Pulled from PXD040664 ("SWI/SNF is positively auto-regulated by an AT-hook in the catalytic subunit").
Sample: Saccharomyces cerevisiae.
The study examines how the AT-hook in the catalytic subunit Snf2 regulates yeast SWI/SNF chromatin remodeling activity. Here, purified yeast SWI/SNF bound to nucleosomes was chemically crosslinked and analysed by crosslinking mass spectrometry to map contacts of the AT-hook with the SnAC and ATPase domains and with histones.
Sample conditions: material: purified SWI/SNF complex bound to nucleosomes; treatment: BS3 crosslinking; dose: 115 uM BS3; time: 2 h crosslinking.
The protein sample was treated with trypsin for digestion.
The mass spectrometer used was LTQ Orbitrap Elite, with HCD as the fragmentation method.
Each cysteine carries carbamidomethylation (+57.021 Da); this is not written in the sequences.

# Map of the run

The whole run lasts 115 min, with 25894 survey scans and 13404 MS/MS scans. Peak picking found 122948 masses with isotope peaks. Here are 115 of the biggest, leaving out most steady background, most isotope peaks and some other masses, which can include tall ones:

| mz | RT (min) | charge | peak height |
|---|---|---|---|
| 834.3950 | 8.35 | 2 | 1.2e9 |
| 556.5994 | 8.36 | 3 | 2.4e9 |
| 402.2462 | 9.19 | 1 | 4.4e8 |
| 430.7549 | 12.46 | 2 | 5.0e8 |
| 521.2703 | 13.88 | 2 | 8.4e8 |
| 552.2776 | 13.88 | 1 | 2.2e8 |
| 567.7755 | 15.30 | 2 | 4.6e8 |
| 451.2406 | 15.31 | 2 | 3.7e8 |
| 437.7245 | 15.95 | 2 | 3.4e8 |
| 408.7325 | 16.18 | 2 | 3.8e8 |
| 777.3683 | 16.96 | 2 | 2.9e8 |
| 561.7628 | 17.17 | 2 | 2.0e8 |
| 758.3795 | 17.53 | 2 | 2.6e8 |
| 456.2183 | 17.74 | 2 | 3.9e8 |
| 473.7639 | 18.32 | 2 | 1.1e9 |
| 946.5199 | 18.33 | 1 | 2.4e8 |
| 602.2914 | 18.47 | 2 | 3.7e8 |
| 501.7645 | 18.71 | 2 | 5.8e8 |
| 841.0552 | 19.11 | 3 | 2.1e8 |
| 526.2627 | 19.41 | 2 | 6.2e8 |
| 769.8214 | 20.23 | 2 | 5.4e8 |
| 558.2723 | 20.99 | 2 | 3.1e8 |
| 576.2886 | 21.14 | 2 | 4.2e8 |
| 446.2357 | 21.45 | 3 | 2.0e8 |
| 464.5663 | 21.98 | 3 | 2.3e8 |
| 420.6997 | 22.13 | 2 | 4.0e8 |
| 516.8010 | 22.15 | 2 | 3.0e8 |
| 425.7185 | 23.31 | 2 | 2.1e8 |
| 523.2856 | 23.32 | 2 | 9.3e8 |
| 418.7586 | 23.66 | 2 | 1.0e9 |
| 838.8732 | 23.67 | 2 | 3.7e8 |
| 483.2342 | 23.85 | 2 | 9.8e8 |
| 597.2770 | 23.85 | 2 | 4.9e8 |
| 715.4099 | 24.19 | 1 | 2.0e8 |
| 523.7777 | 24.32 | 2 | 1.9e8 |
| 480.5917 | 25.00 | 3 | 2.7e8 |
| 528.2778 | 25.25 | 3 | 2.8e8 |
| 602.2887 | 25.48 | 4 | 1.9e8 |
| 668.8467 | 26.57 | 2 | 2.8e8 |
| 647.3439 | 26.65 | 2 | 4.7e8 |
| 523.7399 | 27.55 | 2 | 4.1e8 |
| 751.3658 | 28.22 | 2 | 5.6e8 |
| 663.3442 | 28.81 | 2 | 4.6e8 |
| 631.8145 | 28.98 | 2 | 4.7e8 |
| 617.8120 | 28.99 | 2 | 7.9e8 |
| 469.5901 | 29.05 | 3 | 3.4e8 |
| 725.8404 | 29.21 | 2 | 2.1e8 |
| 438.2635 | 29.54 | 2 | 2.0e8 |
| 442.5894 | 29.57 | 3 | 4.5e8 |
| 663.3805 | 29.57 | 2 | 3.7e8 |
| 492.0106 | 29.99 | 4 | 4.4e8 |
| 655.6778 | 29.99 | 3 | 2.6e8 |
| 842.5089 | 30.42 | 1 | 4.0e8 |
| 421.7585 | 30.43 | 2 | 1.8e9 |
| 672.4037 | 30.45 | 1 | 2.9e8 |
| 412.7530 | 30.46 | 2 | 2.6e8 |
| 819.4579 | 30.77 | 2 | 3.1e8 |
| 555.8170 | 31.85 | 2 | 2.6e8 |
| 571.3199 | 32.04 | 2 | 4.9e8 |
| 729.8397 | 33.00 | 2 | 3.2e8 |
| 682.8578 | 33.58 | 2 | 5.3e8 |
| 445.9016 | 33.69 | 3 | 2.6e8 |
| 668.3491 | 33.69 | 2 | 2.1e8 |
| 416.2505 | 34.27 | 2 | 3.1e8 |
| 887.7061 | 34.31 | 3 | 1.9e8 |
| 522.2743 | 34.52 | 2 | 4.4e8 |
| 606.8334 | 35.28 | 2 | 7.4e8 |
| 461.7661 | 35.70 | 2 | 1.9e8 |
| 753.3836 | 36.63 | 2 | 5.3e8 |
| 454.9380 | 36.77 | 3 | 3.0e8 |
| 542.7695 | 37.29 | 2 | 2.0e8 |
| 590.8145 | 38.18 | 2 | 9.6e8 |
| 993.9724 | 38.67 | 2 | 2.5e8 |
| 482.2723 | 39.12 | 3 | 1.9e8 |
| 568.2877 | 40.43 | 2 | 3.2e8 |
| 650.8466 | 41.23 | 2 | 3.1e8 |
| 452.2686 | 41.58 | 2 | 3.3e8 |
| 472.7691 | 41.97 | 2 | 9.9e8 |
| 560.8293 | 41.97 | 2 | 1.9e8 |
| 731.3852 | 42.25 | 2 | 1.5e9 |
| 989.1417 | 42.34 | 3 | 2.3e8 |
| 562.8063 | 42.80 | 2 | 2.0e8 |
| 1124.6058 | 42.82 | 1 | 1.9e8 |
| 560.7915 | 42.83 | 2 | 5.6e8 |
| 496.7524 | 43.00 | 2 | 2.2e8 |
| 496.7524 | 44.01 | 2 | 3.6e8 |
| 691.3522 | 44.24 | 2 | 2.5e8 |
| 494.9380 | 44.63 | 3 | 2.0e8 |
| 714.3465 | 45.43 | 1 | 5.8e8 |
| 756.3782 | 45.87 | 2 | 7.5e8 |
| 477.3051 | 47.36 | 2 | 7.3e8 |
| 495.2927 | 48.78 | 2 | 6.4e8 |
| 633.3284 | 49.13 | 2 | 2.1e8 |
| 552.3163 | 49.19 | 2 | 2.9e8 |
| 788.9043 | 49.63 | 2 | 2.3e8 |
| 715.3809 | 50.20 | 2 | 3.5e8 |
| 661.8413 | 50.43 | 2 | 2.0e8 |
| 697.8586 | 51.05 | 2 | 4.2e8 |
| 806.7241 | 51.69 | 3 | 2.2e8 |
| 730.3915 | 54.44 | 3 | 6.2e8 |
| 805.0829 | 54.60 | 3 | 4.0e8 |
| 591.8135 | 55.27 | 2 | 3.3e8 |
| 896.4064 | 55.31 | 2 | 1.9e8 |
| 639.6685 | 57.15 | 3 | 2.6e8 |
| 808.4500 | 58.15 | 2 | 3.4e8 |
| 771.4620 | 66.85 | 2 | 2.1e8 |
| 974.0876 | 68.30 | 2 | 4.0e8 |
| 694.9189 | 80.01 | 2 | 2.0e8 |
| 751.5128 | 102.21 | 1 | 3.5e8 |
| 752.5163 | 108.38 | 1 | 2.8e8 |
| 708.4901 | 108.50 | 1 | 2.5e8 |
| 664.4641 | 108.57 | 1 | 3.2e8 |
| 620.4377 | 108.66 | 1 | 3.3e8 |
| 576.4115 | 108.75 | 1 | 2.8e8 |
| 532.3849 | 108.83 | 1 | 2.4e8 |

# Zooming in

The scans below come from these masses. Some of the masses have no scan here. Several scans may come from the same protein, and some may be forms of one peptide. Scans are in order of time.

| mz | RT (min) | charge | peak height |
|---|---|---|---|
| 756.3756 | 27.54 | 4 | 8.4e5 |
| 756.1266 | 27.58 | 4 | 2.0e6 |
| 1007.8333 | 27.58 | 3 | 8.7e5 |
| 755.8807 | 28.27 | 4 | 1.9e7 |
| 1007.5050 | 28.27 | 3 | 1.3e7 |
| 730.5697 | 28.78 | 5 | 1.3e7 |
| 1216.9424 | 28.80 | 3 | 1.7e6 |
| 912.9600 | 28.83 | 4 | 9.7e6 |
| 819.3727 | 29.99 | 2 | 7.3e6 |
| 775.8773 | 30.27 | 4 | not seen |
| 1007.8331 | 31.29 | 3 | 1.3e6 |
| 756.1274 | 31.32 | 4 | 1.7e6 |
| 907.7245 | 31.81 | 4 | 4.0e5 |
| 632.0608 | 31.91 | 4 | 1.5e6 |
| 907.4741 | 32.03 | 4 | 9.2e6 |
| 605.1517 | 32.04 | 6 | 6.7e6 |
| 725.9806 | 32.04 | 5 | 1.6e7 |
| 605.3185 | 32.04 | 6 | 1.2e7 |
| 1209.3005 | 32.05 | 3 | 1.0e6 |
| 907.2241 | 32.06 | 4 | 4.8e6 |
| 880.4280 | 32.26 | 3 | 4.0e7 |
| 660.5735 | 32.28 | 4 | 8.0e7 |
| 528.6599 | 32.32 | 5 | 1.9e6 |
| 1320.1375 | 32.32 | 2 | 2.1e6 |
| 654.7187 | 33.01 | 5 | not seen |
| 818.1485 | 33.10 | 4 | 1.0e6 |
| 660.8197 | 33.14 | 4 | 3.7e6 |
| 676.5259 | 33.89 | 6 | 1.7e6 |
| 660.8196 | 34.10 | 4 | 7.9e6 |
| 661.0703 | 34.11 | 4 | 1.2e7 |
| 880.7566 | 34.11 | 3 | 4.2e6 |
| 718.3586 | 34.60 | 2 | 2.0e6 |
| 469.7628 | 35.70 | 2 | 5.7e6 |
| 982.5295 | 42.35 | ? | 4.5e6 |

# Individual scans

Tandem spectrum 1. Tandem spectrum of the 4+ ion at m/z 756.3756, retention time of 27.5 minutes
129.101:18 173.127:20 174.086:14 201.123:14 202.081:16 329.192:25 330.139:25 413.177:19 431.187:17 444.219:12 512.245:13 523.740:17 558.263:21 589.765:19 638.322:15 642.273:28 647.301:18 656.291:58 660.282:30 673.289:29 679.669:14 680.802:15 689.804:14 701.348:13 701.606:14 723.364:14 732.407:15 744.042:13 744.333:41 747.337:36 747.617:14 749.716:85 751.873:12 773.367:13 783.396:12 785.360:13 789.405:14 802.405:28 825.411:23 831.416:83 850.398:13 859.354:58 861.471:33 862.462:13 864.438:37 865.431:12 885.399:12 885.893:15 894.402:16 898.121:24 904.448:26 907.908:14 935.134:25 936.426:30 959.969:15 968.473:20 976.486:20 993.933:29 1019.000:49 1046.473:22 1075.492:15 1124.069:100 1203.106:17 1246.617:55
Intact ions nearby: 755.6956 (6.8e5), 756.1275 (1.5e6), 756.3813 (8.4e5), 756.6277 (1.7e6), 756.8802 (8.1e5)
Top hit: NSQTVSGTPITQTESKKEEN[Deamidated]ETISNVAK as its M+1 isotope
ID confidence: strong
From: Transcription regulatory protein SNF2 (SNF2, P22082)
Matched peaks: y1-H2O at 129.101, a2 at 174.086, y2-NH3 at 201.123, b2 at 202.081, b3 at 330.139, b4-H2O at 413.177, b4 at 431.187, b5-H2O at 512.245, b7-H2O at 656.291, y18+++ at 679.669, y20+++ at 749.716, parent-NH3++++ at 751.873, y21+++ at 783.396, y14++ at 789.405, y22+++ at 802.405, y23+++ at 831.416, y8 at 861.471, y24+++ at 864.438, y25+++ at 898.121, y16++ at 904.448, y17-NH3++ at 959.969, y17++ at 968.473, y9 at 976.486, y18++ at 1019.000, y20++ at 1124.069, y22++ at 1203.106, y23++ at 1246.617

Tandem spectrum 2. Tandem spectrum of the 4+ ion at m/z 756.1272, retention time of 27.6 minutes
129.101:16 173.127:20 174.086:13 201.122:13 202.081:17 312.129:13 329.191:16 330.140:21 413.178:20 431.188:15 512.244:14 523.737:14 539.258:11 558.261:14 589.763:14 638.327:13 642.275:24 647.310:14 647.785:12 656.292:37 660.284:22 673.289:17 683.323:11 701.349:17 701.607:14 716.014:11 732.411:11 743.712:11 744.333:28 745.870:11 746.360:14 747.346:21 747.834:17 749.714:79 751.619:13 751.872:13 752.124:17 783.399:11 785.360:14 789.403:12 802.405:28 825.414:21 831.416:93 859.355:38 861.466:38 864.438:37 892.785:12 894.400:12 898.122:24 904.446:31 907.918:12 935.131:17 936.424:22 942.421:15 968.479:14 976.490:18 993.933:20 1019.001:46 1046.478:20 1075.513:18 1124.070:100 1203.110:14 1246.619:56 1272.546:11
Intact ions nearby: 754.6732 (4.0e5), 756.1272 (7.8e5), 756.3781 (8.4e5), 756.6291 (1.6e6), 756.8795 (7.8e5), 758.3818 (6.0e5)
Top hit: NSQTVSGTPITQTESKKEEN[Deamidated]ETISNVAK
ID confidence: very strong
From: Transcription regulatory protein SNF2 (SNF2, P22082)
Matched peaks: y1-H2O at 129.101, a2 at 174.086, y2-NH3 at 201.122, b2 at 202.081, b3-H2O at 312.129, b3 at 330.140, b4-H2O at 413.178, b4 at 431.188, b5-H2O at 512.244, y20+++ at 749.714, parent-H2O++++ at 751.619, parent-NH3++++ at 751.872, parent-NH3++++ isotope at 752.124, y21+++ at 783.399, y14++ at 789.403, y22+++ at 802.405, y23+++ at 831.416, y8 at 861.466, y24+++ at 864.438, y25+++ at 898.122, y16++ at 904.446, y17++ at 968.479, y9 at 976.490, y18++ at 1019.001, y20++ at 1124.070, y22++ at 1203.110, y23++ at 1246.619

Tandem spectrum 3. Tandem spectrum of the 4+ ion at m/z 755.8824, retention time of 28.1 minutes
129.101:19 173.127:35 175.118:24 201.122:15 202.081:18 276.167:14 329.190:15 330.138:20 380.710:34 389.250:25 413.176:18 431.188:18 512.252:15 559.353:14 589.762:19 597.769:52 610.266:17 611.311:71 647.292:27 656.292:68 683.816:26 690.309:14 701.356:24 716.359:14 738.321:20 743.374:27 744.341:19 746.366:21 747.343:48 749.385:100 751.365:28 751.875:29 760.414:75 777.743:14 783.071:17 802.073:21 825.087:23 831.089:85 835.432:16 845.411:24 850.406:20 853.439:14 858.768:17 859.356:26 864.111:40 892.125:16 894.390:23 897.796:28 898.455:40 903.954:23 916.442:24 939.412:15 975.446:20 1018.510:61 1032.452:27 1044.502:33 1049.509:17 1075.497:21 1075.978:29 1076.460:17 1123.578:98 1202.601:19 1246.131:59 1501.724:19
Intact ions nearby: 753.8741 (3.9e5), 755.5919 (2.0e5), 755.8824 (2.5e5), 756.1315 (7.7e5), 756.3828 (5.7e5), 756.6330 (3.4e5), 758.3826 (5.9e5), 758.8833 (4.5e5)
Compared with scan 2, the neutral mass is about 0.98 Da lighter. Shared peaks include scan 2's b2, b3 and b4. Shifted by that mass, divided by the ion's charge: scan 2's y16++ to 903.954, y18++ to 1018.510, y20++ to 1123.578, y20+++ to 749.385, y21+++ to 783.071.
Top hit: NSQTVSGTPITQTESKKEENETISNVAK
ID confidence: strong
From: Transcription regulatory protein SNF2 (SNF2, P22082)
Matched peaks: y1-H2O at 129.101, y2-NH3 at 201.122, b2 at 202.081, b3 at 330.138, b4-H2O at 413.176, b4 at 431.188, b5-H2O at 512.252, b7-H2O at 656.292, y20+++ at 749.385, parent-H2O++++ at 751.365, y21+++ at 783.071, y22+++ at 802.073, y23+++ at 831.089, y15++ at 853.439, y24+++ at 864.111, y25+++ at 897.796, y16++ at 903.954, y18++ at 1018.510, y20++ at 1123.578, y22++ at 1202.601, y23++ at 1246.131

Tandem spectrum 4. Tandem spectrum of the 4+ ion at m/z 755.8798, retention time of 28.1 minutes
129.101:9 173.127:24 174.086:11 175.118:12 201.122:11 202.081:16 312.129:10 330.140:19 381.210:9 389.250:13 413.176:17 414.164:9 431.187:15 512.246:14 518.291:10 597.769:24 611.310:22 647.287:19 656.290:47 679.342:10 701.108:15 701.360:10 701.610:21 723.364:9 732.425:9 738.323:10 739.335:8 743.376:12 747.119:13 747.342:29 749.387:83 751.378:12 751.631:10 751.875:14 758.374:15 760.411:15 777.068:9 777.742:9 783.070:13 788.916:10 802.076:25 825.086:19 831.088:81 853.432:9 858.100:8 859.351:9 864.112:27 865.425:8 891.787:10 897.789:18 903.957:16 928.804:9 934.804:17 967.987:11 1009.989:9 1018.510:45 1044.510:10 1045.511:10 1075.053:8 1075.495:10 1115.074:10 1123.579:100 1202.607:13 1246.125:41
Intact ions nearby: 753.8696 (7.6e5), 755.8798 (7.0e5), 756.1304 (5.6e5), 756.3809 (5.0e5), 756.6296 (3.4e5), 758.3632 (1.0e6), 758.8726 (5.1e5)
Same precursor as scan 3 and at about the same time. Recurring here: that scan's y20+++, y21+++, y22++, y22+++, y23++, y23+++, y24+++ and y25+++.
Top hit: NSQTVSGTPITQTESKKEENETISNVAK
ID confidence: very strong
From: Transcription regulatory protein SNF2 (SNF2, P22082)
Matched peaks: y1-H2O at 129.101, a2 at 174.086, y2-NH3 at 201.122, b2 at 202.081, b3-H2O at 312.129, b3 at 330.140, b4-H2O at 413.176, b4-NH3 at 414.164, b4 at 431.187, b5-H2O at 512.246, y5 at 518.291, y18+++ at 679.342, y7 at 732.425, y20+++ at 749.387, parent-H2O++++ at 751.378, parent-NH3++++ at 751.631, y21+++ at 783.070, y14++ at 788.916, y22+++ at 802.076, y23+++ at 831.088, y15++ at 853.432, y24+++ at 864.112, y25+++ at 897.789, y16++ at 903.957, y17++ at 967.987, y18-NH3++ at 1009.989, y18++ at 1018.510, y19++ at 1075.053, y20-NH3++ at 1115.074, y20++ at 1123.579, y22++ at 1202.607, y23++ at 1246.125

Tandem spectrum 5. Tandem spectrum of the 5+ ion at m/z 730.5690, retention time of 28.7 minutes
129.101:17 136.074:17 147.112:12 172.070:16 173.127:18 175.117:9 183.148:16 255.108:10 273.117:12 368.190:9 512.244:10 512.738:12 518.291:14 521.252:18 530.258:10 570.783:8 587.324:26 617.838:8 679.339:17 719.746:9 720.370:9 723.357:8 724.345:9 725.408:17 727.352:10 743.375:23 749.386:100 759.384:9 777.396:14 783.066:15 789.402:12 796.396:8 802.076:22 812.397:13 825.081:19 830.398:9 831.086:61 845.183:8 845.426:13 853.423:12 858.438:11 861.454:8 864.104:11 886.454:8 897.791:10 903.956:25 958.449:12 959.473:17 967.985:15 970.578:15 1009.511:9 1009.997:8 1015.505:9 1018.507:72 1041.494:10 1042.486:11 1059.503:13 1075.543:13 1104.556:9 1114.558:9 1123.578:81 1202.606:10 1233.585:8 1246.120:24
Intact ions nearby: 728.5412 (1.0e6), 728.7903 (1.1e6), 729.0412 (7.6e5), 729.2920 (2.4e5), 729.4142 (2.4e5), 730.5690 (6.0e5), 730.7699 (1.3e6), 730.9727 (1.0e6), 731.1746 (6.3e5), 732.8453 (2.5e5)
Against scan 3, the neutral mass is about 628.31 Da heavier. The peaks in common include that scan's y20+++, y21+++, y22++, y22+++, y23++, y23+++, y24+++ and y25+++. Moved by the same mass: scan 3's b2 to 830.398 (b8 here), b3 to 958.449 (b9 here), b4 to 1059.503 (b10 here).
Top hit: NGTLDKNSQTVSGTPITQTESKKEENETISNVAK
ID confidence: very strong
From: Transcription regulatory protein SNF2 (SNF2, P22082)
Matched peaks: y1-H2O at 129.101, y1 at 147.112, b2 at 172.070, b3-H2O at 255.108, b3 at 273.117, b4-H2O at 368.190, y5 at 518.291, b10-H2O++ at 521.252, b10++ at 530.258, b11-H2O++ at 570.783, y18+++ at 679.339, b7 at 743.375, y20+++ at 749.386, y21+++ at 783.066, y22+++ at 802.076, b8-H2O at 812.397, b8 at 830.398, y23+++ at 831.086, y15++ at 853.423, y8 at 861.454, y24+++ at 864.104, y25+++ at 897.791, y16++ at 903.956, b9 at 958.449, y17-NH3++ at 959.473, y17++ at 967.985, y18-H2O++ at 1009.511, y18-NH3++ at 1009.997, y18++ at 1018.507, b10-H2O at 1041.494, b10-NH3 at 1042.486, b10 at 1059.503, y10 at 1104.556, y20-H2O++ at 1114.558, y20++ at 1123.578, y22++ at 1202.606, y11 at 1233.585, y23++ at 1246.120

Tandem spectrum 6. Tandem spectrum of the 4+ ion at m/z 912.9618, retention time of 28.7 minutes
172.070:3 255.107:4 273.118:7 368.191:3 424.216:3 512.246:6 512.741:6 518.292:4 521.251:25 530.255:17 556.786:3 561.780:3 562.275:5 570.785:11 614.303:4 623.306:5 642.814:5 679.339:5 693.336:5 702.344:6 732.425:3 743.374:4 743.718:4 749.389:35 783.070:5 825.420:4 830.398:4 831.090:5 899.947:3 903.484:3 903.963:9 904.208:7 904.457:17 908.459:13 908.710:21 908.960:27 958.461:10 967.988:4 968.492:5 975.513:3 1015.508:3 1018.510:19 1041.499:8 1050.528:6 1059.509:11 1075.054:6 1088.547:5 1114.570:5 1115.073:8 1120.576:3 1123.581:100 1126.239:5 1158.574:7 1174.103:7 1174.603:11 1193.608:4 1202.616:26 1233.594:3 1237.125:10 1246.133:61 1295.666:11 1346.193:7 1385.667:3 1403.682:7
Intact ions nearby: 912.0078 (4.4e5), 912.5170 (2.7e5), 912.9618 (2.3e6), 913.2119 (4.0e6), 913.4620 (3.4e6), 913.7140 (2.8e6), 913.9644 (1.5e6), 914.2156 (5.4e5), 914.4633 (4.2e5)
Same neutral mass as scan 5, in a different charge state and at about the same time. The peaks in common include that scan's y18++, y18+++, y20++, y20+++, y21+++, y22++, y23++ and y23+++.
Top hit: NGTLDKNSQTVSGTPITQTESKKEENETISNVAK
ID confidence: very strong
From: Transcription regulatory protein SNF2 (SNF2, P22082)
Matched peaks: b2 at 172.070, b3-H2O at 255.107, b3 at 273.118, b4-H2O at 368.191, y5 at 518.292, b10-H2O++ at 521.251, b10++ at 530.255, b11-H2O++ at 570.785, b12-H2O++ at 614.303, b12++ at 623.306, b13-H2O++ at 642.814, y18+++ at 679.339, b14-H2O++ at 693.336, b14++ at 702.344, y7 at 732.425, b7 at 743.374, y20+++ at 749.389, y21+++ at 783.070, b8 at 830.398, y23+++ at 831.090, y16++ at 903.963, y16++ isotope at 904.457, parent-H2O++++ at 908.459, parent-NH3++++ at 908.710, parent-NH3++++ isotope at 908.960, b9 at 958.461, y17++ at 967.988, y17++ isotope at 968.492, y9 at 975.513, y18++ at 1018.510, b10-H2O at 1041.499, b10 at 1059.509, y19++ at 1075.054, y30+++ at 1088.547, y20-H2O++ at 1114.570, y20-NH3++ at 1115.073, y20++ at 1123.581, y31+++ at 1126.239, b11 at 1158.574, y21++ at 1174.103, y21++ isotope at 1174.603, y22-H2O++ at 1193.608, y22++ at 1202.616, y11 at 1233.594, y23-H2O++ at 1237.125, y23++ at 1246.133, y24++ at 1295.666, y25++ at 1346.193, b14-H2O at 1385.667, b14 at 1403.682

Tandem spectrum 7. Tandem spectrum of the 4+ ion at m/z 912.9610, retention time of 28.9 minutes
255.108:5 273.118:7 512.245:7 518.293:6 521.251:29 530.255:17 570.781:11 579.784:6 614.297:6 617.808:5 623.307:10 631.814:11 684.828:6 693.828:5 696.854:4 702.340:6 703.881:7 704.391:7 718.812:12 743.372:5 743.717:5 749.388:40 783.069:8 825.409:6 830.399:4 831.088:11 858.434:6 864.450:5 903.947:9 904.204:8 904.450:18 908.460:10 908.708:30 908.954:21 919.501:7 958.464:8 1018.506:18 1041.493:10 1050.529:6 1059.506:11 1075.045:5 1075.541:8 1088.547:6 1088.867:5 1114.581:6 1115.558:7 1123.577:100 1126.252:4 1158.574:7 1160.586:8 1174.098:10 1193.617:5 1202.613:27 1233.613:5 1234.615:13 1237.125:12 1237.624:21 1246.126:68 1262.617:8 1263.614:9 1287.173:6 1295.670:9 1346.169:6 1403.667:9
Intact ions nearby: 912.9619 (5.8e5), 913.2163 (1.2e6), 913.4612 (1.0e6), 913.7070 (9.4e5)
Same precursor as scan 6 and at about the same time. The peaks in common include scan 6's y21+++, y22++, y23++, y23+++, y24++, y25++, y30+++ and y31+++.
Top hit: NGTLDKNSQTVSGTPITQTESKKEENETISNVAK
ID confidence: strong
From: Transcription regulatory protein SNF2 (SNF2, P22082)
Matched peaks: b3-H2O at 255.108, b3 at 273.118, y5 at 518.293, b10-H2O++ at 521.251, b10++ at 530.255, b11-H2O++ at 570.781, b11++ at 579.784, b12-H2O++ at 614.297, b12++ at 623.307, b14-NH3++ at 693.828, b14++ at 702.340, b7 at 743.372, y20+++ at 749.388, y21+++ at 783.069, b8 at 830.399, y23+++ at 831.088, y16++ at 903.947, y16++ isotope at 904.450, parent-H2O++++ at 908.460, parent-NH3++++ at 908.708, parent-NH3++++ isotope at 908.954, b9 at 958.464, y18++ at 1018.506, b10-H2O at 1041.493, b10 at 1059.506, y19++ at 1075.045, y19++ isotope at 1075.541, y30+++ at 1088.547, y20-H2O++ at 1114.581, y20++ at 1123.577, y31+++ at 1126.252, b11 at 1158.574, y21++ at 1174.098, y22-H2O++ at 1193.617, y22++ at 1202.613, y11 at 1233.613, y23-H2O++ at 1237.125, y23-NH3++ at 1237.624, y23++ at 1246.126, y24++ at 1295.670, y25++ at 1346.169, b14 at 1403.667

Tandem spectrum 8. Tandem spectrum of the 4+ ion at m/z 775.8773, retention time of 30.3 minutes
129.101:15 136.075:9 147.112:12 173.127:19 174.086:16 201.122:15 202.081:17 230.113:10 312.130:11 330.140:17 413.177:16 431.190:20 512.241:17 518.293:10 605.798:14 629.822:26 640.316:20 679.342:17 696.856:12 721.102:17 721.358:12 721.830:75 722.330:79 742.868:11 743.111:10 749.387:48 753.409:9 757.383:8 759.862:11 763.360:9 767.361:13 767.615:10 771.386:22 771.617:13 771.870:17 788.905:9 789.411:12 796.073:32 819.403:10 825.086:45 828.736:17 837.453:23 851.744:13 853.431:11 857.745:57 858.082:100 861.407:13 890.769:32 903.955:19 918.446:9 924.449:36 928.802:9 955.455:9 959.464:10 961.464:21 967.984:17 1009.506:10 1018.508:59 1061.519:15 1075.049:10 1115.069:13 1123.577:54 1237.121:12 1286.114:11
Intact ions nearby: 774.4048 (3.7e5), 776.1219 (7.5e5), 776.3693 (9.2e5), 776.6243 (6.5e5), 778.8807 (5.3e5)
Against scan 3, this peptide measures about 79.98 Da heavier. Recurring here: that scan's b2, b3, b4, y15++, y16++, y18++, y20++ and y20+++. Moved by the same mass, divided by the ion's charge: that scan's y22+++ to 828.736, y23++ to 1286.114, y23+++ to 857.745, y24+++ to 890.769, y25+++ to 924.449.
Top hit: NSQTVSGT[Phospho]PITQTESKKEENETISNVAK
ID confidence: strong
Runners-up: NSQTVS[Phospho]GTPITQTESKKEENETISNVAK (very weak)
The site of the modification is ambiguous.
From: Transcription regulatory protein SNF2 (SNF2, P22082)
Matched peaks under the best match: y1-H2O at 129.101, y1 at 147.112, a2 at 174.086, y2-NH3 at 201.122, b2 at 202.081, internal-QT at 230.113, b3-H2O at 312.130, b3 at 330.140, b4-H2O at 413.177, b4 at 431.190, b5-H2O at 512.241, y5 at 518.293, y18+++ at 679.342, y20+++ at 749.387, parent-NH3++++ at 771.617, parent-NH3++++ isotope at 771.870, y14++ at 788.905, y14++ isotope at 789.411, y22+++ at 828.736, y15++ at 853.431, y23+++ at 857.745, y23+++ isotope at 858.082, y24+++ at 890.769, y16++ at 903.955, y25+++ at 924.449, y17-NH3++ at 959.464, y17++ at 967.984, y18-H2O++ at 1009.506, y18++ at 1018.508, y19++ at 1075.049, y20-NH3++ at 1115.069, y20++ at 1123.577, y23-H3PO4++ at 1237.121, y23++ at 1286.114

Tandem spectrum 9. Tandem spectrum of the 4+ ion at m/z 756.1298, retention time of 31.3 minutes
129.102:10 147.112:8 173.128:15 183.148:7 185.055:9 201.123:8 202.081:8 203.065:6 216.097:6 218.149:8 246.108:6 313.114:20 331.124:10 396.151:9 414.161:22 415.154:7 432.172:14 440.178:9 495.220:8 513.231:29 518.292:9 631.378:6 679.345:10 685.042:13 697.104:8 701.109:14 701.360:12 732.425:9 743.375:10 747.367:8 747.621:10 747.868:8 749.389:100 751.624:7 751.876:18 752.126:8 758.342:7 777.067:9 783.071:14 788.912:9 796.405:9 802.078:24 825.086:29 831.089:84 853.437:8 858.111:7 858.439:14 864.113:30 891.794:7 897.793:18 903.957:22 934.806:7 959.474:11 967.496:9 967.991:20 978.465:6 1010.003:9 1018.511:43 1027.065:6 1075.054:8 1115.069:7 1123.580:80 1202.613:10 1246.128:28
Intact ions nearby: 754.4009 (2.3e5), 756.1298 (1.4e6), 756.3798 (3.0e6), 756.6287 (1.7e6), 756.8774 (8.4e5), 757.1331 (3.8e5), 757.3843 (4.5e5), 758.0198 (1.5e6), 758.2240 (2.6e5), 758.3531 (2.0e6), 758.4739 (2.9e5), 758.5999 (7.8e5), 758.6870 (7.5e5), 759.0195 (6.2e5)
Relative to scan 3, the neutral mass is about 0.99 Da heavier. Recurring here: that scan's y20+++, y21+++, y22++, y22+++, y23++, y23+++, y24+++ and y25+++. Moved by the same mass: that scan's b2 to 203.065, b3 to 331.124, b4 to 432.172.
Top hit: N[Deamidated]SQTVSGTPITQTESKKEENETISNVAK
ID confidence: strong
Runners-up: NSQ[Deamidated]TVSGTPITQTESKKEENETISNVAK (very weak)
The site of the modification is ambiguous.
From: Transcription regulatory protein SNF2 (SNF2, P22082)
Matched peaks under the best match: y1-H2O at 129.102, y1 at 147.112, b2-H2O at 185.055, y2-NH3 at 201.123, internal-SN at 202.081, b2 at 203.065, internal-SQ at 216.097, y2 at 218.149, internal-SGT at 246.108, b3-H2O at 313.114, b3 at 331.124, b4-H2O at 414.161, b4 at 432.172, b5-H2O at 513.231, y5 at 518.292, y6 at 631.378, y18+++ at 679.345, y7 at 732.425, y20+++ at 749.389, parent-H2O++++ at 751.624, parent-NH3++++ at 751.876, parent-NH3++++ isotope at 752.126, y21+++ at 783.071, y14++ at 788.912, y22+++ at 802.078, y23+++ at 831.089, y15++ at 853.437, y24+++ at 864.113, y25+++ at 897.793, y16++ at 903.957, b18++ at 959.474, y17++ at 967.991, y18-NH3++ at 1010.003, y18++ at 1018.511, y19++ at 1075.054, y20-NH3++ at 1115.069, y20++ at 1123.580, y22++ at 1202.613, y23++ at 1246.128

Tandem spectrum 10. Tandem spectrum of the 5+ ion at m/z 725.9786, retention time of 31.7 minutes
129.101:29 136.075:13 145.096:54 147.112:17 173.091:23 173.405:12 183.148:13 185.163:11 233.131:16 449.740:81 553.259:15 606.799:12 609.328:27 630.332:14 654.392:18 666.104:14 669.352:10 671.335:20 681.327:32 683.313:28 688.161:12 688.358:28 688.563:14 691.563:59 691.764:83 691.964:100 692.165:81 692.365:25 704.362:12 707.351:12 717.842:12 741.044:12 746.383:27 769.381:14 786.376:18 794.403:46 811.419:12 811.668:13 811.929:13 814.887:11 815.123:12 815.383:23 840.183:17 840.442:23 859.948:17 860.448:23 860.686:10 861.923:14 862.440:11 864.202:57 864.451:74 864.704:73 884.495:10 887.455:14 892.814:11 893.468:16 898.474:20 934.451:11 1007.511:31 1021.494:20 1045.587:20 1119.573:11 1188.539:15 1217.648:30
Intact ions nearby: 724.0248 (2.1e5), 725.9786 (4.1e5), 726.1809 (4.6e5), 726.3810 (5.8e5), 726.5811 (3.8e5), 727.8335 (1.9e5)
Top hit: TAPNSNKTHTEQNNPPKPQKPVPLNVLQDQYK
ID confidence: strong
From: Transcription regulatory protein SNF2 (SNF2, P22082)
Matched peaks: y1-H2O at 129.101, imm. Y at 136.075, a2 at 145.096, y1 at 147.112, b2 at 173.091, y4 at 553.259, y10++ at 609.328, y30^5 at 691.563, y30^5 isotope at 691.764, y30^5 2nd isotope at 691.964, y30^5 3rd isotope at 692.165, y6 at 794.403, y7 at 893.468, y8 at 1007.511, y29+++ at 1119.573, y10 at 1217.648

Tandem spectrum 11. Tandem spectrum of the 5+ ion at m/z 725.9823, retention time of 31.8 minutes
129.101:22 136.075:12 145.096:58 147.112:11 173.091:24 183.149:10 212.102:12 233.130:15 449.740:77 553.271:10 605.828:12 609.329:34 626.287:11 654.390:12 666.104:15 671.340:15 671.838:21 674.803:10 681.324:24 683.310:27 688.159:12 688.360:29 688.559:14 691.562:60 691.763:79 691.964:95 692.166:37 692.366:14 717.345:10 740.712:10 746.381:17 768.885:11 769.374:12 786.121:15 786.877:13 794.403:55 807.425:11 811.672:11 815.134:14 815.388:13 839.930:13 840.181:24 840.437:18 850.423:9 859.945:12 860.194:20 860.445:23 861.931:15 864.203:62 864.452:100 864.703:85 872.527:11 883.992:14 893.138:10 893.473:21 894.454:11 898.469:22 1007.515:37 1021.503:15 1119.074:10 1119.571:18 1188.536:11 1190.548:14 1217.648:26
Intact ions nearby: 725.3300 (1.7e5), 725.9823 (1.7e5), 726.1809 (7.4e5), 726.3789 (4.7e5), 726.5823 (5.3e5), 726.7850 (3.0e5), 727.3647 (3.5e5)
The same precursor as scan 10 and at about the same time. Recurring here: scan 10's y1, y6, y7, y8, y10, y10++, y29+++ and y30^5.
Top hit: TAPNSNKTHTEQNNPPKPQKPVPLNVLQDQYK
ID confidence: strong
From: Transcription regulatory protein SNF2 (SNF2, P22082)
Matched peaks: y1-H2O at 129.101, imm. Y at 136.075, a2 at 145.096, y1 at 147.112, b2 at 173.091, y10++ at 609.329, y5 at 681.324, y30^5 at 691.562, y30^5 isotope at 691.763, y30^5 2nd isotope at 691.964, y30^5 3rd isotope at 692.166, y6 at 794.403, y15++ at 883.992, y7 at 893.473, y8 at 1007.515, y29+++ at 1119.571, y10 at 1217.648

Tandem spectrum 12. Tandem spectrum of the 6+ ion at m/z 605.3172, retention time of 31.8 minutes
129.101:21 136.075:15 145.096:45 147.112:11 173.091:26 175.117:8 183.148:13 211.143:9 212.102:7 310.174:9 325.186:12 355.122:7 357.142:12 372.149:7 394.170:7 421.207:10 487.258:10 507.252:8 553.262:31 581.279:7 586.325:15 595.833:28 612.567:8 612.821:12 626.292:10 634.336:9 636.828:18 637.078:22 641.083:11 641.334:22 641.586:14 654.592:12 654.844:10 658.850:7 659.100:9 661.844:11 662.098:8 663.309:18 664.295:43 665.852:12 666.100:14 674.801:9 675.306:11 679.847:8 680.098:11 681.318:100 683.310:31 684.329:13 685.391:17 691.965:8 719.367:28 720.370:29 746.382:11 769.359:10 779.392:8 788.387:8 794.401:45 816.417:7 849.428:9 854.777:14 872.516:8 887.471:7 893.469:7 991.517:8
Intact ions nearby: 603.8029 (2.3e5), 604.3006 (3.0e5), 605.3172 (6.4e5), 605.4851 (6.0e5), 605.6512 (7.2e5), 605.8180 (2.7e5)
Top hit: TAPNSNKTHTEQNNPPKPQKPVPLNVLQDQYK as its M+1 isotope
ID confidence: very weak
Runners-up: TAPNSNKTHTEQNNPPKPQKPVPLN[Deamidated]VLQDQYK (very weak); TAPNSNKTHTEQN[Deamidated]NPPKPQKPVPLNVLQDQYK (very weak); TAPNSNKTHTEQNN[Deamidated]PPKPQKPVPLNVLQDQYK (very weak)
Either deamidation, or the instrument picked a heavier isotope.
From: Transcription regulatory protein SNF2 (SNF2, P22082), if the peptide is right
Matched peaks under the best match: y1-H2O at 129.101, imm. Y at 136.075, a2 at 145.096, y1 at 147.112, b2 at 173.091, y2 at 310.174, internal-PLN at 325.186, internal-EQN at 372.149, y3-NH3 at 421.207, y4 at 553.262, y5-H2O at 663.309, y5-NH3 at 664.295, y5 at 681.318, b14++ at 769.359, y6 at 794.401, y7 at 893.469

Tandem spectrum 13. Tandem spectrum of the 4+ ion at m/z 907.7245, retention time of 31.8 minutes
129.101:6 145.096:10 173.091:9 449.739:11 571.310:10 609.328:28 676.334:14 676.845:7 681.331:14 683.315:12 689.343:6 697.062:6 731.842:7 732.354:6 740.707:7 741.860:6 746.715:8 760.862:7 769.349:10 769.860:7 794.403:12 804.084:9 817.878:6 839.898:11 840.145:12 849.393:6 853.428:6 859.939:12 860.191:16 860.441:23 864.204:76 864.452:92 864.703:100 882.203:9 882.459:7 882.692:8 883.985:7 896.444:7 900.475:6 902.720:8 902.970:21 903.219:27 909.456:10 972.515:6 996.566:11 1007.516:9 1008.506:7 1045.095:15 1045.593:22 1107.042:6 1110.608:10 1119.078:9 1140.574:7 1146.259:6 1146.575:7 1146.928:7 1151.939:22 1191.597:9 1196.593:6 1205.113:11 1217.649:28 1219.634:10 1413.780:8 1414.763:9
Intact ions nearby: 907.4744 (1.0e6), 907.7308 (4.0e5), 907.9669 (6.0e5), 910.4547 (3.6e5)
Top hit: TAPNSNKTHTEQNNPPKPQKPVPLNVLQDQYK as its M+2 isotope
ID confidence: strong
From: Transcription regulatory protein SNF2 (SNF2, P22082)
Matched peaks: y1-H2O at 129.101, a2 at 145.096, b2 at 173.091, y10++ at 609.328, y5 at 681.331, y18+++ at 697.062, b14++ at 769.349, y6 at 794.403, b15++ at 817.878, y30++++ at 864.204, y30++++ isotope at 864.452, y30++++ 2nd isotope at 864.703, y15++ at 883.985, parent-H2O++++ at 902.720, parent-NH3++++ at 902.970, parent-NH3++++ isotope at 903.219, y17++ at 996.566, y8 at 1007.516, y18++ at 1045.095, y18++ isotope at 1045.593, b20++ at 1107.042, b21-H2O++ at 1146.575, y30+++ at 1151.939, b22-NH3++ at 1196.593, b22++ at 1205.113, y10 at 1217.649, y12 at 1413.780

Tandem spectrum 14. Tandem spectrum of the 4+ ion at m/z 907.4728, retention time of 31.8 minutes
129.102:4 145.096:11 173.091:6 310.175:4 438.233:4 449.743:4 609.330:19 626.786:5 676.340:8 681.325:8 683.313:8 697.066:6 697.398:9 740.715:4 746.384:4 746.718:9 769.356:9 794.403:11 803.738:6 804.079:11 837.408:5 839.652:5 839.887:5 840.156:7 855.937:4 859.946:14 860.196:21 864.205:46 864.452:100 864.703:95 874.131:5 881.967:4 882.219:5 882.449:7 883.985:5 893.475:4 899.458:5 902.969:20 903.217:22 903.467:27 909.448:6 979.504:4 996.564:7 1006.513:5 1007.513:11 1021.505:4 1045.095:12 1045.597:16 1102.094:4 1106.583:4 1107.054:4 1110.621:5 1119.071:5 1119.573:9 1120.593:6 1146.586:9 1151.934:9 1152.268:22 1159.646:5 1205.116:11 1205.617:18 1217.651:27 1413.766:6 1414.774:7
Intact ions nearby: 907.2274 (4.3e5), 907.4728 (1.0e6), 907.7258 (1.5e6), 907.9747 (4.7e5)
Top hit: TAPNSNKTHTEQNNPPKPQKPVPLNVLQDQYK as its M+1 isotope
ID confidence: strong
From: Transcription regulatory protein SNF2 (SNF2, P22082)
Matched peaks: y1-H2O at 129.102, a2 at 145.096, b2 at 173.091, y2 at 310.175, y3 at 438.233, y10++ at 609.330, y5 at 681.325, y18+++ at 697.066, y18+++ isotope at 697.398, b14++ at 769.356, y6 at 794.403, b22+++ at 803.738, b22+++ isotope at 804.079, y30++++ at 864.205, y30++++ isotope at 864.452, y30++++ 2nd isotope at 864.703, y15++ at 883.985, y7 at 893.475, parent-NH3++++ at 902.969, parent-NH3++++ isotope at 903.217, parent-NH3++++ 2nd isotope at 903.467, y17++ at 996.564, y8 at 1007.513, y18++ at 1045.095, y18++ isotope at 1045.597, y19++ at 1102.094, b20++ at 1107.054, y29+++ at 1119.573, y9 at 1120.593, b21-H2O++ at 1146.586, y30+++ at 1151.934, y30+++ isotope at 1152.268, b22++ at 1205.116, b22++ isotope at 1205.617, y10 at 1217.651, y12 at 1413.766, y12 isotope at 1414.774

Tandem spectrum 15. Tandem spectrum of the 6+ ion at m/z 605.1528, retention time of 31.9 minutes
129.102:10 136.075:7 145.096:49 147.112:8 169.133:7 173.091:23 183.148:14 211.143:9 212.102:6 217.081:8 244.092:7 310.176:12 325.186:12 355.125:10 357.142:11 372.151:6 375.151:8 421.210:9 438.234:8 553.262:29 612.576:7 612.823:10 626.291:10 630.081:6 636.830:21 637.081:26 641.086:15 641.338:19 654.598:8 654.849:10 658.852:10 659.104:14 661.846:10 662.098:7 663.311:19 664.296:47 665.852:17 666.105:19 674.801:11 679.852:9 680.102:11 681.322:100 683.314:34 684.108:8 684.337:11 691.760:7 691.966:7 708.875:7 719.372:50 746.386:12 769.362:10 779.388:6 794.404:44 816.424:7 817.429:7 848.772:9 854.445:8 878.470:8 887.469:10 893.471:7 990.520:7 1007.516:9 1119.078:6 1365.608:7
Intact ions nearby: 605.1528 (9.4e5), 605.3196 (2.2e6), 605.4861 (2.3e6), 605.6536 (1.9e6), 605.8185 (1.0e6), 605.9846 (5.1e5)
Same neutral mass as scan 11, at another charge and at about the same time. The peaks in common include scan 11's b2, y1, y5, y6, y7 and y8.
Top hit: TAPNSNKTHTEQNNPPKPQKPVPLNVLQDQYK
ID confidence: strong
From: Transcription regulatory protein SNF2 (SNF2, P22082)
Matched peaks: y1-H2O at 129.102, imm. Y at 136.075, a2 at 145.096, y1 at 147.112, b2 at 173.091, internal-PL-CO at 183.148, internal-PL at 211.143, internal-PN at 212.102, internal-QD at 244.092, y2 at 310.176, internal-PLN at 325.186, internal-EQN at 372.151, y3-NH3 at 421.210, y3 at 438.234, y4 at 553.262, y5-H2O at 663.311, y5-NH3 at 664.296, y5 at 681.322, b14++ at 769.362, y6 at 794.404, y7 at 893.471, y8 at 1007.516

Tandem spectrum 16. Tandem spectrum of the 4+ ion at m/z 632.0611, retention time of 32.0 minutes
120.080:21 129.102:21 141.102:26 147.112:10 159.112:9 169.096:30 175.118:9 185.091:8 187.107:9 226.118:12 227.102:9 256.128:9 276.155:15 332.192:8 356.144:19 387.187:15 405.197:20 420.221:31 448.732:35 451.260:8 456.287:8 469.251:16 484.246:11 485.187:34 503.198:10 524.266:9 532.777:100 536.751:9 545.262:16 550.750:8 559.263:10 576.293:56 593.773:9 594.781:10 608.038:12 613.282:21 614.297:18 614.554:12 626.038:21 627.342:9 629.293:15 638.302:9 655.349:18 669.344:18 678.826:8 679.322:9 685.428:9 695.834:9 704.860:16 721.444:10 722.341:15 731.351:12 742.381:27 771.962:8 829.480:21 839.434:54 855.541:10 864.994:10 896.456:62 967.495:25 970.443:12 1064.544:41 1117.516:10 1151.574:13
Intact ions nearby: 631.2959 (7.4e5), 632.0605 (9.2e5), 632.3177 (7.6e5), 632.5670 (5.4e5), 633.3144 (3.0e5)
Top hit: APLDSKDENFASVSPAGPSSVHNAK
ID confidence: very strong
From: Transcription regulatory protein SNF2 (SNF2, P22082)
Matched peaks: imm. F at 120.080, y1-H2O at 129.102, a2 at 141.102, y1 at 147.112, internal-SV-CO at 159.112, b2 at 169.096, internal-SP at 185.091, internal-SV at 187.107, internal-PAG at 226.118, internal-SPA at 256.128, y3 at 332.192, y8++ at 420.221, y9++ at 448.732, y4 at 469.251, y11-NH3++ at 524.266, y11++ at 532.777, b10-NH3++ at 550.750, b10++ at 559.263, y12++ at 576.293, b11++ at 594.781, y24++++ at 614.297, y24++++ isotope at 614.554, b12-H2O++ at 629.293, b12++ at 638.302, y6 at 655.349, y14++ at 669.344, b13-H2O++ at 678.826, b13-NH3++ at 679.322, y15++ at 704.860, b14-H2O++ at 722.341, b14++ at 731.351, y7 at 742.381, y8 at 839.434, y9 at 896.456, y10 at 967.495, b9 at 970.443, y11 at 1064.544, b10 at 1117.516, y12 at 1151.574

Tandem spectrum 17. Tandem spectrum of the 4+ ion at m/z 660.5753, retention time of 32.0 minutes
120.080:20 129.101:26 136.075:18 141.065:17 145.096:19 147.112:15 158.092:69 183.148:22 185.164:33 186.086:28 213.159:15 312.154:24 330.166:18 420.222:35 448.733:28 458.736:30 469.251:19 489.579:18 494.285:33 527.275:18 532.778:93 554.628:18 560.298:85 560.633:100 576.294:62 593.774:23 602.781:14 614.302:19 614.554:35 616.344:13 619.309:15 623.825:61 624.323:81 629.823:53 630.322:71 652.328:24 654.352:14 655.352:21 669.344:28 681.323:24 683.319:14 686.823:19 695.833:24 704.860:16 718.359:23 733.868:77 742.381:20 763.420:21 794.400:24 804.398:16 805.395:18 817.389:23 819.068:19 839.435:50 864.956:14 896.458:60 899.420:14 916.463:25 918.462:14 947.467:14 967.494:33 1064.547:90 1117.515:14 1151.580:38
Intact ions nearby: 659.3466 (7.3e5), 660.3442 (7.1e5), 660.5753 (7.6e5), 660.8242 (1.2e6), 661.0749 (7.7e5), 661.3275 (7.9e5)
Relative to scan 16, this peptide measures about 114.06 Da heavier. Shared peaks include that scan's y10, y11, y11++, y12, y12++, y14++, y15++ and y24++++.
Top hit: NAPLDSKDENFASVSPAGPSSVHNAK
ID confidence: very strong
From: Transcription regulatory protein SNF2 (SNF2, P22082)
Matched peaks: imm. F at 120.080, y1-H2O at 129.101, y1 at 147.112, a2 at 158.092, b2 at 186.086, y8++ at 420.222, y9++ at 448.733, y4 at 469.251, y11++ at 532.778, y12++ at 576.294, y24++++ at 614.302, y24++++ isotope at 614.554, y6 at 655.352, y14++ at 669.344, y15++ at 704.860, y7 at 742.381, y8 at 839.435, y9 at 896.458, y10 at 967.494, y11 at 1064.547, y12 at 1151.580

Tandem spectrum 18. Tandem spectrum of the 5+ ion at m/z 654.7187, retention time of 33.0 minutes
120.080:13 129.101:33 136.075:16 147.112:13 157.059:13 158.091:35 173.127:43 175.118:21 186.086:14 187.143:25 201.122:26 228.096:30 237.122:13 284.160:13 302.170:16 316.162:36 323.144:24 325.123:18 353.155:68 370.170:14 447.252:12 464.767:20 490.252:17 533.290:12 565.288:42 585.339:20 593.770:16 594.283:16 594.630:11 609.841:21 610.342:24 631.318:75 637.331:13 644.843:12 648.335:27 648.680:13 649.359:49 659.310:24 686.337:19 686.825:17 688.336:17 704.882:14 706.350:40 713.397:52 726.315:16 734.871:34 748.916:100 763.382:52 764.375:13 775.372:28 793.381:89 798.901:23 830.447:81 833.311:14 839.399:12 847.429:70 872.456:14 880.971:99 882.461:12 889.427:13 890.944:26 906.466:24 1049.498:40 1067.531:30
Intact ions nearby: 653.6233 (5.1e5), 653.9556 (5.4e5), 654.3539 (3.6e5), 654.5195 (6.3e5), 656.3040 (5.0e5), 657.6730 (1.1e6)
Top hit: NAPLDSKDEN[Deamidated]FASVSPAGPSSVHNAKN[Deamidated]GTLDK
ID confidence: moderate
Runners-up: N[Deamidated]APLDSKDENFASVSPAGPSSVHNAKN[Deamidated]GTLDK (very weak); NAPLDSKDEN[Deamidated]FASVSPAGPSSVHN[Deamidated]AKNGTLDK (very weak); NAPLDSKDENFASVSPAGPSSVHN[Deamidated]AKNGTLDK as its M+1 isotope (very weak)
From: Transcription regulatory protein SNF2 (SNF2, P22082)
Matched peaks under the best match: imm. F at 120.080, y1-H2O at 129.101, y1 at 147.112, a2 at 158.091, b2 at 186.086, y14+++ at 490.252, y5 at 533.290, y17+++ at 565.288, y13++ at 686.337, y14++ at 734.871, y15++ at 763.382, y16++ at 798.901, y17++ at 847.429, y18++ at 890.944

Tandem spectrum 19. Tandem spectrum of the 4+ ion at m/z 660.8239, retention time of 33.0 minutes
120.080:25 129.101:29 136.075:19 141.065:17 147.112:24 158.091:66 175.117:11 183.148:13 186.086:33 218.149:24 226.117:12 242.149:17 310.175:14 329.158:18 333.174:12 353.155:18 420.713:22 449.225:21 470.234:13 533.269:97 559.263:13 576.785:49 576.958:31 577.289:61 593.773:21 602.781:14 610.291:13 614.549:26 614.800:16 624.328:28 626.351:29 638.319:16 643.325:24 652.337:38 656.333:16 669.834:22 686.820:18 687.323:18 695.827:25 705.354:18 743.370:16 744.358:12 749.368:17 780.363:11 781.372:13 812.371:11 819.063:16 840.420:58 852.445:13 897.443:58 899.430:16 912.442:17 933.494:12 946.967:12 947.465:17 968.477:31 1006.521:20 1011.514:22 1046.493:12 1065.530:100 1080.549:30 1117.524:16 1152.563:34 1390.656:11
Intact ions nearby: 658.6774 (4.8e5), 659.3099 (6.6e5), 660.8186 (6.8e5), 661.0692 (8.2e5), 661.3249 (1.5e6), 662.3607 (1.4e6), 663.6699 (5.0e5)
Compared with scan 17, this peptide measures about 0.99 Da heavier. Shared peaks include that scan's b2 and y1. Shifted by that mass, divided by the ion's charge: that scan's y4 to 470.234, y6 to 656.333, y7 to 743.370, y8 to 840.420, y8++ to 420.713.
Top hit: NAPLDSKDENFASVSPAGPSSVHN[Deamidated]AK
ID confidence: very strong
From: Transcription regulatory protein SNF2 (SNF2, P22082)
Matched peaks: imm. F at 120.080, y1-H2O at 129.101, y1 at 147.112, a2 at 158.091, b2 at 186.086, y2 at 218.149, internal-PAG at 226.117, y3 at 333.174, y8++ at 420.713, y9++ at 449.225, y4 at 470.234, y11++ at 533.269, y12++ at 576.785, y12++ isotope at 577.289, y24++++ at 614.549, y24++++ isotope at 614.800, y6-H2O at 638.319, y6 at 656.333, y14++ at 669.834, y15++ at 705.354, y7 at 743.370, y24+++ at 819.063, y8 at 840.420, y9 at 897.443, y10 at 968.477, y11 at 1065.530, y12 at 1152.563

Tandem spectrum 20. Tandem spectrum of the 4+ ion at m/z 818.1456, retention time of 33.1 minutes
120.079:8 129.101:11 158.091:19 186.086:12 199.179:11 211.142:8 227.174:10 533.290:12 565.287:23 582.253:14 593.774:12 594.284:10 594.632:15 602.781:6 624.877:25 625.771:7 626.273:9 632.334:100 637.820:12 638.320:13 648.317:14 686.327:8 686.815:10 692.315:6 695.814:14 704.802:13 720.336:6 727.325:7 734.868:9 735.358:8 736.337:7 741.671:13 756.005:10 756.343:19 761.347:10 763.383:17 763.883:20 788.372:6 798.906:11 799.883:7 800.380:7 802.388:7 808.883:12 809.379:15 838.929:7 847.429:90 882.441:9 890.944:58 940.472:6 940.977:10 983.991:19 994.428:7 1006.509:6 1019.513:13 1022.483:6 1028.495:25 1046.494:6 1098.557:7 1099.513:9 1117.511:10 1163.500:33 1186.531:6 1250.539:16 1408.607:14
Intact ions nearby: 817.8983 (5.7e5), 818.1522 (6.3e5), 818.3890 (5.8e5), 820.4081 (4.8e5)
Top hit: NAPLDSKDEN[Deamidated]FASVSPAGPSSVHNAKN[Deamidated]GTLDK
ID confidence: weak
Runners-up: NAPLDSKDENFASVSPAGPSSVHNAKN[Deamidated]GTLDK as its M+1 isotope (very weak); N[Deamidated]APLDSKDENFASVSPAGPSSVHNAKN[Deamidated]GTLDK (very weak)
From: Transcription regulatory protein SNF2 (SNF2, P22082), if the peptide is right
Matched peaks under the best match: imm. F at 120.079, y1-H2O at 129.101, a2 at 158.091, b2 at 186.086, y5 at 533.290, y17+++ at 565.287, y6 at 648.317, b13-H2O++ at 686.815, b13++ at 695.814, y14++ at 734.868, b14-H2O++ at 736.337, y15++ at 763.383, y15++ isotope at 763.883, y16++ at 798.906, y17-NH3++ at 838.929, y17++ at 847.429, y18-NH3++ at 882.441, y18++ at 890.944, y19++ at 940.472, y19++ isotope at 940.977, y20++ at 983.991, y21++ at 1019.513, y10 at 1098.557

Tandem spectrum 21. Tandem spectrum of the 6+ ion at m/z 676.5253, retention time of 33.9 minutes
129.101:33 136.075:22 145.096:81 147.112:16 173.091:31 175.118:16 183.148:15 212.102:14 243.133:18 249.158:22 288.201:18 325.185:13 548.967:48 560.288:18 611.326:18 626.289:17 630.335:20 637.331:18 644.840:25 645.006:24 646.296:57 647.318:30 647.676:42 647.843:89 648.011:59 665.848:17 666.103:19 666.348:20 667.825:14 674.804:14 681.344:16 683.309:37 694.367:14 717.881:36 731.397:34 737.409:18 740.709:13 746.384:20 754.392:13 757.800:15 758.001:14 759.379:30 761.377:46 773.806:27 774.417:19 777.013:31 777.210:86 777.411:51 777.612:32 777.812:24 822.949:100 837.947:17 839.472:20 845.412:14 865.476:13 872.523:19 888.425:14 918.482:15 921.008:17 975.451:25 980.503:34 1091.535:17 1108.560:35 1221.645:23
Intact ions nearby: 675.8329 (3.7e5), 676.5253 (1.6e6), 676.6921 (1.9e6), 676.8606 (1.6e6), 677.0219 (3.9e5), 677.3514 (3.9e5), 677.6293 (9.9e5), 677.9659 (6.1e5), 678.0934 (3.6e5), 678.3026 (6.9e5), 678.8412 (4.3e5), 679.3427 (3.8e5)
Top hit: TAPNSNKTHTEQNNPPKPQKPVPLNVLQDQYKEGIK as its M+1 isotope
ID confidence: very weak
Runners-up: TAPNSNKTHTEQNN[Deamidated]PPKPQKPVPLNVLQDQYKEGIK (very weak); TAPNSNKTHTEQN[Deamidated]NPPKPQKPVPLNVLQDQYKEGIK (very weak); TAPNSN[Deamidated]KTHTEQNNPPKPQKPVPLNVLQDQYKEGIK (very weak)
Either deamidation, or the instrument picked a heavier isotope.
From: Transcription regulatory protein SNF2 (SNF2, P22082), if the peptide is right
Matched peaks under the best match: y1-H2O at 129.101, imm. Y at 136.075, a2 at 145.096, y1 at 147.112, b2 at 173.091, internal-PLN at 325.185, y14+++ at 548.967, y10++ at 611.326, b12-H2O++ at 646.296, y34^6 at 647.676, y34^6 isotope at 647.843, y34^6 2nd isotope at 648.011, y12++ at 717.881, y6 at 737.409, y13++ at 774.417, y14++ at 822.949, y22+++ at 839.472, y7 at 865.476, y16++ at 921.008, y8 at 980.503, y9-NH3 at 1091.535, y9 at 1108.560, y10 at 1221.645

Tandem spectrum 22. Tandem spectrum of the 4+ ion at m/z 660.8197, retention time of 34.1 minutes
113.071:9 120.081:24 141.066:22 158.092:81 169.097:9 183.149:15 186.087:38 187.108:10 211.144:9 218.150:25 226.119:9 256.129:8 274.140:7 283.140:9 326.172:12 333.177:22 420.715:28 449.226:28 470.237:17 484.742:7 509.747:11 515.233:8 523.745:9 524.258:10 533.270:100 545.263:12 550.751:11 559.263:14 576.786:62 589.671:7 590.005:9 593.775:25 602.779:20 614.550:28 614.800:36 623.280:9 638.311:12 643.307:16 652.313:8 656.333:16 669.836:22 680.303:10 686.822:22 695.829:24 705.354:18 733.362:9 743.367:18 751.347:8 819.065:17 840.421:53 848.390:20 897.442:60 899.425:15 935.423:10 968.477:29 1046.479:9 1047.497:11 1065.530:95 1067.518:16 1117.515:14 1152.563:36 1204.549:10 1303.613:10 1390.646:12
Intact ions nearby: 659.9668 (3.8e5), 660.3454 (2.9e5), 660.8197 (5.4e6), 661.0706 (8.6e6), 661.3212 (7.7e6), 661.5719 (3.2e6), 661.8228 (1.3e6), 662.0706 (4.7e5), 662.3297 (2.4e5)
Same precursor as scan 19. Shared peaks include that scan's y11, y11++, y12, y12++, y14++, y15++, y24+++ and y24++++.
Top hit: NAPLDSKDENFASVSPAGPSSVHN[Deamidated]AK
ID confidence: very strong
From: Transcription regulatory protein SNF2 (SNF2, P22082)
Matched peaks: imm. F at 120.081, a2 at 158.092, internal-AP at 169.097, internal-PL-CO at 183.149, b2 at 186.087, internal-SV at 187.108, internal-PL at 211.144, y2 at 218.150, internal-PAG at 226.119, internal-SPA at 256.129, internal-SVS at 274.140, b3 at 283.140, internal-PLD at 326.172, y3 at 333.177, y8++ at 420.715, y9++ at 449.226, y4 at 470.237, y10++ at 484.742, y11++ at 533.270, y12++ at 576.786, y24++++ at 614.550, y24++++ isotope at 614.800, internal-PSSVHN[Deamidated] at 623.280, y6 at 656.333, y14++ at 669.836, y15++ at 705.354, y7 at 743.367, y24+++ at 819.065, y8 at 840.421, y9 at 897.442, y10 at 968.477, y11 at 1065.530, y12 at 1152.563

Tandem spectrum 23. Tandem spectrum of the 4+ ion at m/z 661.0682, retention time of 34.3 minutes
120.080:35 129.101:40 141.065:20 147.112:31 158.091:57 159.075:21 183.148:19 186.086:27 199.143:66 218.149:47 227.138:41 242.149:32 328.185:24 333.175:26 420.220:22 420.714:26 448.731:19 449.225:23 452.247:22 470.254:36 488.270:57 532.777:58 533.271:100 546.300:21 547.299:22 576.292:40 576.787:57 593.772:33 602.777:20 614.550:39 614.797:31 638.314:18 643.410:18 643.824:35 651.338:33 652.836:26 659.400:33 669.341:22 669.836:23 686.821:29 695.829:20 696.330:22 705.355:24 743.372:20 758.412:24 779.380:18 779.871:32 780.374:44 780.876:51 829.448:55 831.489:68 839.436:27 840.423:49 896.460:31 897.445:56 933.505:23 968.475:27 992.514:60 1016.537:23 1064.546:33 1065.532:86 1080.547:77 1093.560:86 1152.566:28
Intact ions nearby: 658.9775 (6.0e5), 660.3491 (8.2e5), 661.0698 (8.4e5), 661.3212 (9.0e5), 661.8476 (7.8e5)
Top hit: NAPLDSKDENFASVSPAGPSSVHN[Deamidated]AK as its M+1 isotope
ID confidence: weak
Runners-up: NAPLDSKDEN[Deamidated]FASVSPAGPSSVHN[Deamidated]AK (very weak)
Either deamidation, or the instrument picked a heavier isotope.
From: Transcription regulatory protein SNF2 (SNF2, P22082), if the peptide is right
Matched peaks under the best match: imm. F at 120.080, y1-H2O at 129.101, y1 at 147.112, a2 at 158.091, b2 at 186.086, y2 at 218.149, y3 at 333.175, y8++ at 420.714, y9++ at 449.225, y11++ at 533.271, y12++ at 576.787, y24++++ at 614.550, y24++++ isotope at 614.797, y14++ at 669.836, y15++ at 705.355, y7 at 743.372, y8 at 840.423, y9 at 897.445, y10 at 968.475, y11 at 1065.532, y12 at 1152.566

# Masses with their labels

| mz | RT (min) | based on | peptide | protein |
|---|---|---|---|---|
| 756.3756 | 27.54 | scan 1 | NSQTVSGTPITQTESKKEEN[Deamidated]ETISNVAK as its M+1 isotope | SNF2 |
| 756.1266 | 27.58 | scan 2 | NSQTVSGTPITQTESKKEEN[Deamidated]ETISNVAK | SNF2 |
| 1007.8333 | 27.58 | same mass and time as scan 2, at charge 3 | NSQTVSGTPITQTESKKEEN[Deamidated]ETISNVAK | SNF2 |
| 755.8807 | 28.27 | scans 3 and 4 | NSQTVSGTPITQTESKKEENETISNVAK | SNF2 |
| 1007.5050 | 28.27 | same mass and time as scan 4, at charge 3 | NSQTVSGTPITQTESKKEENETISNVAK | SNF2 |
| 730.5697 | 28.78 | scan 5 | NGTLDKNSQTVSGTPITQTESKKEENETISNVAK | SNF2 |
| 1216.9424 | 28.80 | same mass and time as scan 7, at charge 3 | NGTLDKNSQTVSGTPITQTESKKEENETISNVAK | SNF2 |
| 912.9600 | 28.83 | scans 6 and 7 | NGTLDKNSQTVSGTPITQTESKKEENETISNVAK | SNF2 |
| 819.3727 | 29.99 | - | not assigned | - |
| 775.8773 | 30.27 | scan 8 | NSQTVSGT[Phospho]PITQTESKKEENETISNVAK (site uncertain) | SNF2 |
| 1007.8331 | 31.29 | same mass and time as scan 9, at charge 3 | N[Deamidated]SQTVSGTPITQTESKKEENETISNVAK (site uncertain) | SNF2 |
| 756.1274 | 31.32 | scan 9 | N[Deamidated]SQTVSGTPITQTESKKEENETISNVAK (site uncertain) | SNF2 |
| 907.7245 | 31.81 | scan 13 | TAPNSNKTHTEQNNPPKPQKPVPLNVLQDQYK as its M+2 isotope | SNF2 |
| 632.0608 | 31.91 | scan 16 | APLDSKDENFASVSPAGPSSVHNAK | SNF2 |
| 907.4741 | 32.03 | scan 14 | TAPNSNKTHTEQNNPPKPQKPVPLNVLQDQYK as its M+1 isotope | SNF2 |
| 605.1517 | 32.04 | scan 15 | TAPNSNKTHTEQNNPPKPQKPVPLNVLQDQYK | SNF2 |
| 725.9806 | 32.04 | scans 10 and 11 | TAPNSNKTHTEQNNPPKPQKPVPLNVLQDQYK | SNF2 |
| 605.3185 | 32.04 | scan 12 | TAPNSNKTHTEQNNPPKPQKPVPLNVLQDQYK as its M+1 isotope (only a guess) | SNF2, if the peptide is right |
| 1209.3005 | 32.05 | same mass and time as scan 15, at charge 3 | TAPNSNKTHTEQNNPPKPQKPVPLNVLQDQYK | SNF2 |
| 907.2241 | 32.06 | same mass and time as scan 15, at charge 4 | TAPNSNKTHTEQNNPPKPQKPVPLNVLQDQYK | SNF2 |
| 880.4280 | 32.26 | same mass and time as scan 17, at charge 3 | NAPLDSKDENFASVSPAGPSSVHNAK | SNF2 |
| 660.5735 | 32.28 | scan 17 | NAPLDSKDENFASVSPAGPSSVHNAK | SNF2 |
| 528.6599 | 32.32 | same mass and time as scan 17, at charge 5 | NAPLDSKDENFASVSPAGPSSVHNAK | SNF2 |
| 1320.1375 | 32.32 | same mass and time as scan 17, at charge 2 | NAPLDSKDENFASVSPAGPSSVHNAK | SNF2 |
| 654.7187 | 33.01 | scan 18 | NAPLDSKDEN[Deamidated]FASVSPAGPSSVHNAKN[Deamidated]GTLDK (modification uncertain) | SNF2 |
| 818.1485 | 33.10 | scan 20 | NAPLDSKDEN[Deamidated]FASVSPAGPSSVHNAKN[Deamidated]GTLDK (only a guess) | SNF2, if the peptide is right |
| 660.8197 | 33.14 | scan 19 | NAPLDSKDENFASVSPAGPSSVHN[Deamidated]AK | SNF2 |
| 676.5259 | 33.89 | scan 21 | TAPNSNKTHTEQNNPPKPQKPVPLNVLQDQYKEGIK as its M+1 isotope (only a guess) | SNF2, if the peptide is right |
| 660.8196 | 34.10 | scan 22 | NAPLDSKDENFASVSPAGPSSVHN[Deamidated]AK | SNF2 |
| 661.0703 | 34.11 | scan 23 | NAPLDSKDENFASVSPAGPSSVHN[Deamidated]AK as its M+1 isotope (uncertain) | SNF2, if the peptide is right |
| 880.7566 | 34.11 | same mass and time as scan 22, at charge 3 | NAPLDSKDENFASVSPAGPSSVHN[Deamidated]AK | SNF2 |
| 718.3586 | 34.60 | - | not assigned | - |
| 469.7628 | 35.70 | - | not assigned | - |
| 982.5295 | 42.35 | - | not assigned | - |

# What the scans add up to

- Scans 1, 2, 3, 4, 5, 6, 7, 8, 9, 10, 11, 13, 14, 15, 16, 17, 18, 19 and 22: 6 peptides of Transcription regulatory protein SNF2 (SNF2, P22082). These scans cover residues 344-435 of its 1703 residues. Scans 12, 20, 21 and 23 may belong here too.